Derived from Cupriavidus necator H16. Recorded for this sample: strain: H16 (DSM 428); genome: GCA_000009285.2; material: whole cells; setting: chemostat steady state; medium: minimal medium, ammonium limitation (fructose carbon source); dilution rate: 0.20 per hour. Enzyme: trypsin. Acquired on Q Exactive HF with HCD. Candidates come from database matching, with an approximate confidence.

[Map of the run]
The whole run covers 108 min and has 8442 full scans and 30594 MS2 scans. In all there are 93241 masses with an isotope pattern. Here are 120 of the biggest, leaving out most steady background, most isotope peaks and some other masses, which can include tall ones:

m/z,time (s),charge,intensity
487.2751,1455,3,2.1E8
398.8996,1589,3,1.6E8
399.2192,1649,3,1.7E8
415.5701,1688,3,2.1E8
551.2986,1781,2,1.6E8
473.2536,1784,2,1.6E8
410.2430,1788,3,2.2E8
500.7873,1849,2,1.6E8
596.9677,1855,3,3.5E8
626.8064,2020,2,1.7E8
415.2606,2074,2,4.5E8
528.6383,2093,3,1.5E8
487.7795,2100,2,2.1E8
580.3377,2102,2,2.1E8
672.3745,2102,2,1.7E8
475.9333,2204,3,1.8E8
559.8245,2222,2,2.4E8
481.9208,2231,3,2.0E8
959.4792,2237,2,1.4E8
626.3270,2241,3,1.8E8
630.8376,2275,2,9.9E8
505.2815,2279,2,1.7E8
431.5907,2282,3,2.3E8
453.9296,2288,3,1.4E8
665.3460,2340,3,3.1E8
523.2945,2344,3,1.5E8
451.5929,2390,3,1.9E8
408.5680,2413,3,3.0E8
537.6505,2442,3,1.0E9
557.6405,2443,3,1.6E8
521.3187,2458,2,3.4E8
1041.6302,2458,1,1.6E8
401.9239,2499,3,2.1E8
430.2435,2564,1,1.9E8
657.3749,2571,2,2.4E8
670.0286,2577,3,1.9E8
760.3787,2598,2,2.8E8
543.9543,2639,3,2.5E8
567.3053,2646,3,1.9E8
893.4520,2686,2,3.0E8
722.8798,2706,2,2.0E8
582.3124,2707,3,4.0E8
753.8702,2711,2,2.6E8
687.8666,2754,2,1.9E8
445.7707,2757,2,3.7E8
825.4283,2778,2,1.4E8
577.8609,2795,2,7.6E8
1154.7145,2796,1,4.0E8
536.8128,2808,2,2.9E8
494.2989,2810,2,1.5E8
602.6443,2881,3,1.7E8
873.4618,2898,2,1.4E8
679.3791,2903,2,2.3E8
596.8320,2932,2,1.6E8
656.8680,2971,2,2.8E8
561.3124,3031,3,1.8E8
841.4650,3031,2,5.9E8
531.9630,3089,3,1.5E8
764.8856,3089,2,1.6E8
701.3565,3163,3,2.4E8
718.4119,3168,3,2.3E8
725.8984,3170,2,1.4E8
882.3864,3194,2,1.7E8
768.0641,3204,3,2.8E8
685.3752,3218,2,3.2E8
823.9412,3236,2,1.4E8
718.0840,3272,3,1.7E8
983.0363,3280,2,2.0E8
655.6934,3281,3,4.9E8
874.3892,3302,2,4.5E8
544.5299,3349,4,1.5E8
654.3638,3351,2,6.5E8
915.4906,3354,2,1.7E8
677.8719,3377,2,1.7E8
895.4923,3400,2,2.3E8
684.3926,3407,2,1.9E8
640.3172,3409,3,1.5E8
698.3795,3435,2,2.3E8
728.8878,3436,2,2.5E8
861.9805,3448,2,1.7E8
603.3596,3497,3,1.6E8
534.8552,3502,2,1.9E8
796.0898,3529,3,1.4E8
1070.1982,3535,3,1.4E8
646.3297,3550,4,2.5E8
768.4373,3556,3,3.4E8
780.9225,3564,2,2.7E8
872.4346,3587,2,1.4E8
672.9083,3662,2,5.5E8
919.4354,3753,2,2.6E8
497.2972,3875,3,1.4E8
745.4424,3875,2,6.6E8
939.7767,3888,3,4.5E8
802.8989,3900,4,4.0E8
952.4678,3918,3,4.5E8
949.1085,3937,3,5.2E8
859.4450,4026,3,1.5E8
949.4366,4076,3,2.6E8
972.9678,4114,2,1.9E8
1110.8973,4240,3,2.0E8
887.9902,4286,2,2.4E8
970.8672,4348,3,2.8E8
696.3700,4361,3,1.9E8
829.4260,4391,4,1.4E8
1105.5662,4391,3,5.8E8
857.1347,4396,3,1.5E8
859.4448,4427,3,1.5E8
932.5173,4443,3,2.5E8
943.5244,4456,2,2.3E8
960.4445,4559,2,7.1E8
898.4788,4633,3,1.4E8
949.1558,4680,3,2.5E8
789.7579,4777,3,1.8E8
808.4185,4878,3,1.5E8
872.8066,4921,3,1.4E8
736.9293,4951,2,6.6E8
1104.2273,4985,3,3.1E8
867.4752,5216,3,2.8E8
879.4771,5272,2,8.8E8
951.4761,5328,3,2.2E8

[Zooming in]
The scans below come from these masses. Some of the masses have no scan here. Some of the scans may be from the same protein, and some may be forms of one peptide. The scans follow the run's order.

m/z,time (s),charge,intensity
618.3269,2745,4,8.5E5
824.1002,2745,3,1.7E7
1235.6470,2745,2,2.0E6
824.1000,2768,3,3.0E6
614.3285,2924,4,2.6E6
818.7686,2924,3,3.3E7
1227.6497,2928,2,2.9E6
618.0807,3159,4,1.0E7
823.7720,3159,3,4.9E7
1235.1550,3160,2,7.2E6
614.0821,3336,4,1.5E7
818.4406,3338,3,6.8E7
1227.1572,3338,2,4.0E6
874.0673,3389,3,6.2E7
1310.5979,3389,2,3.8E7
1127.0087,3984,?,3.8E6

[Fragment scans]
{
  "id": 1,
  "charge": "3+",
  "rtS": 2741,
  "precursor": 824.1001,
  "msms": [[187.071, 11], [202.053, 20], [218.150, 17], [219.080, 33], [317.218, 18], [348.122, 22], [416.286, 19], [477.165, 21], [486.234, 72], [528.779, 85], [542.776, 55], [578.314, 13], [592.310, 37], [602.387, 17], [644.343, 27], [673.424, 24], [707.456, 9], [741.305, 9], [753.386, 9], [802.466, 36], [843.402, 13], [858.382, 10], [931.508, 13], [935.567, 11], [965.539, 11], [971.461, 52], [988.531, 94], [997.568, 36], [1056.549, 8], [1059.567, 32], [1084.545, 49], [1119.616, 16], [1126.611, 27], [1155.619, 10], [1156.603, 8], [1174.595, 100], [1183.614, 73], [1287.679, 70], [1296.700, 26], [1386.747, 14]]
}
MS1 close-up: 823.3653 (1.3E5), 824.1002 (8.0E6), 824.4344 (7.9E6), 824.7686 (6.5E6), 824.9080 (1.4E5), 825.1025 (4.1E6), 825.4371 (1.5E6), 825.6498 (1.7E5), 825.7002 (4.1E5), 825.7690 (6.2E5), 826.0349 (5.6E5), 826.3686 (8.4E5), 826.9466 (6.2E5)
Match: AM(+15.99)EEPLRQIVLN(+0.98)AGEEASVVVAK
ID confidence: high
Could also be: none found
Matched peaks: 187.071 = int. N(+0.98)A; 218.150 = y2; 219.080 = b2; 317.218 = y3; 348.122 = b3; 416.286 = y4; 477.165 = b4; 486.234 = b8^2; 542.776 = b9^2; 592.310 = b10^2; 602.387 = y6; 644.343 = y13^2; 673.424 = y7; 707.456 = int. PLRQIV; 802.466 = y8; 843.402 = b7; 931.508 = y9; 971.461 = b8; 988.531 = y10; 997.568 = y19^2; 1056.549 = a9; 1059.567 = y11; 1084.545 = b9; 1119.616 = b10-64; 1126.611 = y21^2; 1155.619 = a10; 1174.595 = y12; 1183.614 = b10; 1287.679 = y13; 1296.700 = b11; 1386.747 = y14

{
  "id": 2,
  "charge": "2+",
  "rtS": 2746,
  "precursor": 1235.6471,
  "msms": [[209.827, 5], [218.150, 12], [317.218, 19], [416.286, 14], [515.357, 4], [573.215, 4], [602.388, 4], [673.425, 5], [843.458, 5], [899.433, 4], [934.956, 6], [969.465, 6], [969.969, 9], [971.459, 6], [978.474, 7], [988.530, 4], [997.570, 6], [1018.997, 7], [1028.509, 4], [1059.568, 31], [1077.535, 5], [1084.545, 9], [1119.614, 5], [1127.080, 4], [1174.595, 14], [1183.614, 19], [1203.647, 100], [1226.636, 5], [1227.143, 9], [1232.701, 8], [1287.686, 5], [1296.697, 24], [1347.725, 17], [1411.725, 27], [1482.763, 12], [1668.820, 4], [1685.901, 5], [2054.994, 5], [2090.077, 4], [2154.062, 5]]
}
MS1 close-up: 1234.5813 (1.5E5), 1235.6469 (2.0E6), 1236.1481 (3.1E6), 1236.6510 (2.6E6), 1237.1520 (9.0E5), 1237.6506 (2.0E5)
Same neutral mass as scan 1, in a different charge state and at about the same time. Recurring here: scan 1's y4, y6, y7, y10, y11, y12, y13 and y19^2.
Match: AM(+15.99)EEPLRQIVLN(+0.98)AGEEASVVVAK
ID confidence: high
Could also be: none found
Matched peaks: 218.150 = y2; 317.218 = y3; 416.286 = y4; 515.357 = y5; 602.388 = y6; 673.425 = y7; 899.433 = b16^2; 934.956 = b17^2; 969.465 = b18-18^2; 969.969 = b18-17^2; 971.459 = b8; 978.474 = b18^2; 988.530 = y10; 997.570 = y19^2; 1018.997 = b19-18^2; 1059.568 = y11; 1077.535 = b20^2; 1084.545 = b9; 1119.614 = b10-64; 1127.080 = b21^2; 1174.595 = y12; 1183.614 = b10; 1203.647 = prec-64^2; 1226.636 = prec-18^2; 1227.143 = prec-17^2; 1232.701 = b11-64; 1287.686 = y13; 1296.697 = b11; 1347.725 = b12-64; 1411.725 = b12; 1482.763 = b13; 1668.820 = b15; 2054.994 = b19; 2090.077 = b20-64; 2154.062 = b20

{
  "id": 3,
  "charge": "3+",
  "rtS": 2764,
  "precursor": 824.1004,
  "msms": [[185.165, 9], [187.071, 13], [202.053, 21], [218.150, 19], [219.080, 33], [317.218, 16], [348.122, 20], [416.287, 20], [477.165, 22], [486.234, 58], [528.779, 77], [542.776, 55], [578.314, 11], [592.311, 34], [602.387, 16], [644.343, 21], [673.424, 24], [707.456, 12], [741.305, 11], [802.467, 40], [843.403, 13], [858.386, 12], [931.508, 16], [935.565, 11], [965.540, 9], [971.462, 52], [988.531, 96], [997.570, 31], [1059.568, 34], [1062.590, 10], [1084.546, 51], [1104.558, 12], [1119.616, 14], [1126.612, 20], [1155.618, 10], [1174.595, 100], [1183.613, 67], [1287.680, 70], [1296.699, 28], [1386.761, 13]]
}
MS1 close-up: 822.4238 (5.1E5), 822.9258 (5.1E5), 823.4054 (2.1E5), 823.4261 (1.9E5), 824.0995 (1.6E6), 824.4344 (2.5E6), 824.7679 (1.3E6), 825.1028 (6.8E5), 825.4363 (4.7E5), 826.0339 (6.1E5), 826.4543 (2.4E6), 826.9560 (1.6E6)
Same neutral mass as scan 2, in a different charge state and at about the same time. The peaks in common include that scan's y4, y6, y7, y10, y11, y12, y13 and y19^2.
Match: AM(+15.99)EEPLRQIVLN(+0.98)AGEEASVVVAK
ID confidence: high
Could also be: none found
Matched peaks: 187.071 = int. N(+0.98)A; 218.150 = y2; 219.080 = b2; 317.218 = y3; 348.122 = b3; 416.287 = y4; 477.165 = b4; 486.234 = b8^2; 542.776 = b9^2; 592.311 = b10^2; 602.387 = y6; 644.343 = y13^2; 673.424 = y7; 707.456 = int. PLRQIV; 802.467 = y8; 843.403 = b7; 931.508 = y9; 971.462 = b8; 988.531 = y10; 997.570 = y19^2; 1059.568 = y11; 1084.546 = b9; 1119.616 = b10-64; 1126.612 = y21^2; 1155.618 = a10; 1174.595 = y12; 1183.613 = b10; 1287.680 = y13; 1296.699 = b11

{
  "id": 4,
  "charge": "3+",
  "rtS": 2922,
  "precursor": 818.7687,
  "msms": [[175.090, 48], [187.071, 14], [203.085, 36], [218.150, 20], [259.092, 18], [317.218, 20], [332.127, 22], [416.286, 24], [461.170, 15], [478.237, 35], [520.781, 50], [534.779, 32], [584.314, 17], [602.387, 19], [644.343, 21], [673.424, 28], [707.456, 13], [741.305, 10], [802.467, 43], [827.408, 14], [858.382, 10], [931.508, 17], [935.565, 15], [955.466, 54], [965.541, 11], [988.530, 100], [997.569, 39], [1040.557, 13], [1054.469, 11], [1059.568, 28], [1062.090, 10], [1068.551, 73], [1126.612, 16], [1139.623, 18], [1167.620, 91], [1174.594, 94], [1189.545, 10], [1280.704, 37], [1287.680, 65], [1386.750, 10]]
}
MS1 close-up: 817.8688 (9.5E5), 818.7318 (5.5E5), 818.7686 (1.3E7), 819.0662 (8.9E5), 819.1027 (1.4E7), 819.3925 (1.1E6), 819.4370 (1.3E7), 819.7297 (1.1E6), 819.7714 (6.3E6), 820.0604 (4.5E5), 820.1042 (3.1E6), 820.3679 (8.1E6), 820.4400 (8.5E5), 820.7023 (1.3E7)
Against scan 1, this peptide measures about 15.99 Da lighter. The peaks in common include that scan's y10, y11, y12, y13, y13^2, y14, y19^2 and y21^2. Moved by the same mass: that scan's b2 to 203.085, b3 to 332.127, b4 to 461.170, b7 to 827.408, b8 to 955.466.
Match: AMEEPLRQIVLN(+0.98)AGEEASVVVAK
ID confidence: high
Could also be: none found
Matched peaks: 175.090 = a2; 187.071 = int. N(+0.98)A; 203.085 = b2; 218.150 = y2; 259.092 = int. EE; 317.218 = y3; 332.127 = b3; 416.286 = y4; 461.170 = b4; 478.237 = b8^2; 534.779 = b9^2; 584.314 = b10^2; 602.387 = y6; 644.343 = y13^2; 673.424 = y7; 707.456 = int. PLRQIV; 802.467 = y8; 827.408 = b7; 931.508 = y9; 955.466 = b8; 988.530 = y10; 997.569 = y19^2; 1040.557 = a9; 1059.568 = y11; 1062.090 = y20^2; 1068.551 = b9; 1126.612 = y21^2; 1139.623 = a10; 1167.620 = b10; 1174.594 = y12; 1280.704 = b11; 1287.680 = y13; 1386.750 = y14

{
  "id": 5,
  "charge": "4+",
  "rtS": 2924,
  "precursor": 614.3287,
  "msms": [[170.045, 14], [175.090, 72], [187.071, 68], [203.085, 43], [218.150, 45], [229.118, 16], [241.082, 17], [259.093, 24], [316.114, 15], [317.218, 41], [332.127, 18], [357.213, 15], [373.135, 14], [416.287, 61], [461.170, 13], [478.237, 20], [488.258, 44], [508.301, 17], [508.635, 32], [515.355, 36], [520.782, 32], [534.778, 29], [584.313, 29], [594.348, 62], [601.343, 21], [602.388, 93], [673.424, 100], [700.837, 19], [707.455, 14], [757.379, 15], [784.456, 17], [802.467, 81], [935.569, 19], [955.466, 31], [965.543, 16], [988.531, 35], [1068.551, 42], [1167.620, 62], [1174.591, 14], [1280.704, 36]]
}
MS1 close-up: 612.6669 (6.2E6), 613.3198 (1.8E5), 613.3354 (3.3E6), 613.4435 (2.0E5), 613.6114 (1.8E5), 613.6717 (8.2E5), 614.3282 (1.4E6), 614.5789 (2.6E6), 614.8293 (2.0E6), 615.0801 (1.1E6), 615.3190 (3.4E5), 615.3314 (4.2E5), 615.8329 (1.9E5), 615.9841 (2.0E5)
Same neutral mass as scan 4, at another charge and at about the same time. Shared peaks include scan 4's y2, y3, y4, y6, y7, y8, y10 and y12.
Match: AMEEPLRQIVLN(+0.98)AGEEASVVVAK
ID confidence: fairly high
Could also be: none found
Matched peaks: 175.090 = a2; 187.071 = int. N(+0.98)A; 203.085 = b2; 218.150 = y2; 229.118 = int. LN(+0.98); 241.082 = int. EE-18; 259.093 = int. EE; 316.114 = int. GEE; 317.218 = y3; 332.127 = b3; 357.213 = int. ASVV; 373.135 = int. N(+0.98)AGE; 416.287 = y4; 461.170 = b4; 478.237 = b8^2; 515.355 = y5; 534.778 = b9^2; 584.313 = b10^2; 602.388 = y6; 673.424 = y7; 707.455 = int. PLRQIV; 784.456 = y8-18; 802.467 = y8; 955.466 = b8; 988.531 = y10; 1068.551 = b9; 1167.620 = b10; 1174.591 = y12; 1280.704 = b11

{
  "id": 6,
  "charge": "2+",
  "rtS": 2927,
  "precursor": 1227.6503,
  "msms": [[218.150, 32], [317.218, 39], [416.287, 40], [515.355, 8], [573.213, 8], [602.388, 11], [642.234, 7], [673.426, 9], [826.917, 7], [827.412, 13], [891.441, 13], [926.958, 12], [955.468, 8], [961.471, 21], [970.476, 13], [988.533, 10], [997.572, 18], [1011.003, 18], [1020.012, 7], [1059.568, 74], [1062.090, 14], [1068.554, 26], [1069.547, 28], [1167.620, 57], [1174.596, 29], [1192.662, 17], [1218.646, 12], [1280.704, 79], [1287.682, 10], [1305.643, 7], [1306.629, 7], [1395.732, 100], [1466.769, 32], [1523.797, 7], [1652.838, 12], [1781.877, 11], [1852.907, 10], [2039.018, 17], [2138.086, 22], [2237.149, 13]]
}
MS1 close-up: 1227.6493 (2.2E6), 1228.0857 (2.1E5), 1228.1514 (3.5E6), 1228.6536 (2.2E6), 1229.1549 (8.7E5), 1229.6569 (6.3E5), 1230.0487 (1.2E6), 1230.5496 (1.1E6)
Same neutral mass as scan 5, at another charge and at about the same time. Shared peaks include scan 5's y2, y3, y4, y5, y6, y7, y10 and y12.
Match: AMEEPLRQIVLN(+0.98)AGEEASVVVAK
ID confidence: high
Could also be: none found
Matched peaks: 218.150 = y2; 317.218 = y3; 416.287 = y4; 515.355 = y5; 602.388 = y6; 673.426 = y7; 826.917 = b15^2; 827.412 = b7; 891.441 = b16^2; 926.958 = b17^2; 955.468 = b8; 961.471 = b18-18^2; 970.476 = b18^2; 988.533 = y10; 997.572 = y19^2; 1011.003 = b19-18^2; 1020.012 = b19^2; 1059.568 = y11; 1062.090 = y20^2; 1068.554 = b9; 1069.547 = b20^2; 1167.620 = b10; 1174.596 = y12; 1218.646 = prec-18^2; 1280.704 = b11; 1287.682 = y13; 1395.732 = b12; 1466.769 = b13; 1523.797 = b14; 1652.838 = b15; 1781.877 = b16; 1852.907 = b17; 2039.018 = b19; 2138.086 = b20; 2237.149 = b21

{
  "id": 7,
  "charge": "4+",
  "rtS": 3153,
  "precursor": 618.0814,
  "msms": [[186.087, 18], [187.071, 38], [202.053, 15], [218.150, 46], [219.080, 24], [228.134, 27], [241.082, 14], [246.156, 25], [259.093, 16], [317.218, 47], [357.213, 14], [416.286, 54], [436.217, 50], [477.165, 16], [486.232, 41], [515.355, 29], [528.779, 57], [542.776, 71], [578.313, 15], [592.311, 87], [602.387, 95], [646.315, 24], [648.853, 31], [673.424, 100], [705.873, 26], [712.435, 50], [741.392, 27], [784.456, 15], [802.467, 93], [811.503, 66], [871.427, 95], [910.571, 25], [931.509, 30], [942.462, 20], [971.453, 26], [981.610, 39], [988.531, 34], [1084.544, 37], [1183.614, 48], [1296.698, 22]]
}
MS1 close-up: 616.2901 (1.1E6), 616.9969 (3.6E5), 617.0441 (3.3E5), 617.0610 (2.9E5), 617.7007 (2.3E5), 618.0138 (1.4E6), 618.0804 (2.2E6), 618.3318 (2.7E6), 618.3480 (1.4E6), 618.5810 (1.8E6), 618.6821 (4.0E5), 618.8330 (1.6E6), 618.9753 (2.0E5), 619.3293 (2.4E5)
Relative to scan 1, this peptide measures about 0.98 Da lighter. Shared peaks include scan 1's y2, y3, y4, y6, y7, y8, y9 and y10.
Match: AM(+15.99)EEPLRQIVLNAGEEASVVVAK
ID confidence: high
Could also be: none found
Matched peaks: 186.087 = int. NA; 187.071 = int. GE; 218.150 = y2; 219.080 = b2; 228.134 = int. LN; 241.082 = int. EE-18; 259.093 = int. EE; 317.218 = y3; 357.213 = int. ASVV; 416.286 = y4; 477.165 = b4; 486.232 = b8^2; 515.355 = y5; 542.776 = b9^2; 592.311 = b10^2; 602.387 = y6; 648.853 = b11^2; 673.424 = y7; 705.873 = b12^2; 741.392 = b13^2; 784.456 = y8-18; 802.467 = y8; 931.509 = y9; 971.453 = b8; 988.531 = y10; 1084.544 = b9; 1183.614 = b10; 1296.698 = b11

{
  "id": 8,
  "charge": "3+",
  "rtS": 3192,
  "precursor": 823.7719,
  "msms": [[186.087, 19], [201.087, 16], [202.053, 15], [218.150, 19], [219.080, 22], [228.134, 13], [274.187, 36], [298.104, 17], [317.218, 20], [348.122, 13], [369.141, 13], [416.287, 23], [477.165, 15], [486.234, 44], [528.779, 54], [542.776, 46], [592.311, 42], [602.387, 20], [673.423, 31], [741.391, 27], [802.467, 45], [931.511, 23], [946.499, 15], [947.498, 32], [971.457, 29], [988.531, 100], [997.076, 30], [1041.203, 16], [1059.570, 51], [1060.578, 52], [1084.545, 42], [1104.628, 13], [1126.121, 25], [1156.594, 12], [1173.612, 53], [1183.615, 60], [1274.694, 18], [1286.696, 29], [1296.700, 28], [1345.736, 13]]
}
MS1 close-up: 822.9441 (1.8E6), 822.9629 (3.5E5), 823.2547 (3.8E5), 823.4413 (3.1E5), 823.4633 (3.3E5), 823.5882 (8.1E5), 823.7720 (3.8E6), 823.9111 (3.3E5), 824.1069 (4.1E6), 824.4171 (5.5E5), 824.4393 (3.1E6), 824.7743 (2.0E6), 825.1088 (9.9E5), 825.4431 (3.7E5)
The same neutral mass as scan 7, at another charge. The peaks in common include that scan's y2, y3, y4, y6, y7, y8, y9 and y10.
Match: AM(+15.99)EEPLRQIVLNAGEEASVVVAK
ID confidence: high
Could also be: none found
Matched peaks: 186.087 = int. NA; 201.087 = int. EA; 218.150 = y2; 219.080 = b2; 228.134 = int. LN; 317.218 = y3; 348.122 = b3; 416.287 = y4; 477.165 = b4; 486.234 = b8^2; 542.776 = b9^2; 592.311 = b10^2; 602.387 = y6; 673.423 = y7; 741.391 = b13^2; 802.467 = y8; 931.511 = y9; 971.457 = b8; 988.531 = y10; 997.076 = y19^2; 1059.570 = y11; 1060.578 = y11 isotope; 1084.545 = b9; 1126.121 = y21^2; 1156.594 = y12-17; 1173.612 = y12; 1183.615 = b10; 1286.696 = y13; 1296.700 = b11

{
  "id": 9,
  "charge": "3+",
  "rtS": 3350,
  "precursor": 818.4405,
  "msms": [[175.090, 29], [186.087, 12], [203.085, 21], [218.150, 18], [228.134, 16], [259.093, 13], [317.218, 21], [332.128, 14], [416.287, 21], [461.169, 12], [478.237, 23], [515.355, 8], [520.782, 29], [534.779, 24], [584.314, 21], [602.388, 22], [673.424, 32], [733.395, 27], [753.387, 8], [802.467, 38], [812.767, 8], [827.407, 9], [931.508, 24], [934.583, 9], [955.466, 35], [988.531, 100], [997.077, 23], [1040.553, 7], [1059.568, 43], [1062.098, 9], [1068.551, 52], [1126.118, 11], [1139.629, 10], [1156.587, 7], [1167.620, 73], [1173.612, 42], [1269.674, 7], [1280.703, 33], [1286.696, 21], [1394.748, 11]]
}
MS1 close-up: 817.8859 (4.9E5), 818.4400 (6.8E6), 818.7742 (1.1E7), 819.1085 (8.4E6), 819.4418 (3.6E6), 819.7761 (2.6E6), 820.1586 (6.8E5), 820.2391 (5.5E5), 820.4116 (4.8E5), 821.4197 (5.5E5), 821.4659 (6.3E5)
Relative to scan 4, the neutral mass is about 0.98 Da lighter. Shared peaks include scan 4's y3, y4, y6, y7, y8, y9, y10 and y11. Shifted by that mass, divided by the ion's charge: scan 4's y12 to 1173.612, y13 to 1286.696, y19^2 to 997.077, y21^2 to 1126.118.
Match: AMEEPLRQIVLNAGEEASVVVAK
ID confidence: high
Could also be: none found
Matched peaks: 175.090 = a2; 186.087 = int. NA; 203.085 = b2; 218.150 = y2; 228.134 = int. LN; 259.093 = int. EE; 317.218 = y3; 332.128 = b3; 416.287 = y4; 461.169 = b4; 478.237 = b8^2; 515.355 = y5; 534.779 = b9^2; 584.314 = b10^2; 602.388 = y6; 673.424 = y7; 733.395 = b13^2; 753.387 = b14-17^2; 802.467 = y8; 812.767 = prec-17^3; 827.407 = b7; 931.508 = y9; 955.466 = b8; 988.531 = y10; 997.077 = y19^2; 1040.553 = a9; 1059.568 = y11; 1068.551 = b9; 1126.118 = y21^2; 1139.629 = a10; 1156.587 = y12-17; 1167.620 = b10; 1173.612 = y12; 1269.674 = y13-17; 1280.703 = b11; 1286.696 = y13; 1394.748 = b12

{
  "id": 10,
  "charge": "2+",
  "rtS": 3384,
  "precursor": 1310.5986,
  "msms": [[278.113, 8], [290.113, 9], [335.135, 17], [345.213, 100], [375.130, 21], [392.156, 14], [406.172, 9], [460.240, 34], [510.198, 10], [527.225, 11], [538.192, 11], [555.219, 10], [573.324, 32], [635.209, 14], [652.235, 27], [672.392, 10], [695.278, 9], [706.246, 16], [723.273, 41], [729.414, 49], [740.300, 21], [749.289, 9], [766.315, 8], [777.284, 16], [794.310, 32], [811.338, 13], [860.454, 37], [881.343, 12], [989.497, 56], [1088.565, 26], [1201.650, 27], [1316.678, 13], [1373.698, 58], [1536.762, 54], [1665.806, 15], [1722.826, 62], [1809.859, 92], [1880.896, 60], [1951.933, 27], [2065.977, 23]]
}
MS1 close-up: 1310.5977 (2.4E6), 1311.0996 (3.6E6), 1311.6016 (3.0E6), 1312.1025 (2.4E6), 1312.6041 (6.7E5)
Match: GNYGYNAASGEYGDLVEMGVLDPTK
ID confidence: high
Could also be: none found
Matched peaks: 278.113 = int. NY; 335.135 = b3; 345.213 = y3; 375.130 = b4-17; 392.156 = b4; 406.172 = int. GYNA; 460.240 = y4; 527.225 = a5; 538.192 = b5-17; 555.219 = b5; 573.324 = y5; 652.235 = b6-17; 672.392 = y6; 723.273 = b7-17; 729.414 = y7; 740.300 = b7; 794.310 = b8-17; 811.338 = b8; 860.454 = y8; 881.343 = b9-17; 989.497 = y9; 1088.565 = y10; 1201.650 = y11; 1316.678 = y12; 1373.698 = y13; 1536.762 = y14; 1665.806 = y15; 1722.826 = y16; 1809.859 = y17; 1880.896 = y18; 1951.933 = y19; 2065.977 = y20

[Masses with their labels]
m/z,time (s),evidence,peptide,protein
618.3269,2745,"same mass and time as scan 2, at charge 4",AM(+15.99)EEPLRQIVLN(+0.98)AGEEASVVVAK,groEL
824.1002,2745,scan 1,AM(+15.99)EEPLRQIVLN(+0.98)AGEEASVVVAK,groEL
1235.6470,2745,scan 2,AM(+15.99)EEPLRQIVLN(+0.98)AGEEASVVVAK,groEL
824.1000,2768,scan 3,AM(+15.99)EEPLRQIVLN(+0.98)AGEEASVVVAK,groEL
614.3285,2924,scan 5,AMEEPLRQIVLN(+0.98)AGEEASVVVAK,groEL
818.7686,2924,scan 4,AMEEPLRQIVLN(+0.98)AGEEASVVVAK,groEL
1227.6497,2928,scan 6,AMEEPLRQIVLN(+0.98)AGEEASVVVAK,groEL
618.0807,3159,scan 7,AM(+15.99)EEPLRQIVLNAGEEASVVVAK,groEL
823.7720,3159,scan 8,AM(+15.99)EEPLRQIVLNAGEEASVVVAK,groEL
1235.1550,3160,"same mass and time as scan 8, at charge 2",AM(+15.99)EEPLRQIVLNAGEEASVVVAK,groEL
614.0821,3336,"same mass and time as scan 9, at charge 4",AMEEPLRQIVLNAGEEASVVVAK,groEL
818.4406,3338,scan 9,AMEEPLRQIVLNAGEEASVVVAK,groEL
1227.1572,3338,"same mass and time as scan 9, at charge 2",AMEEPLRQIVLNAGEEASVVVAK,groEL
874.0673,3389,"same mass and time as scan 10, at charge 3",GNYGYNAASGEYGDLVEMGVLDPTK,groEL
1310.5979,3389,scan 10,GNYGYNAASGEYGDLVEMGVLDPTK,groEL
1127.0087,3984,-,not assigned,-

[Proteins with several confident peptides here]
- Scans 1, 2, 3, 4, 5, 6, 7, 8, 9 and 10: 2 peptides of Chaperonin GroEL (groEL, Q0KDR7). These scans cover residues 446-468 and 474-498 of its 547 residues.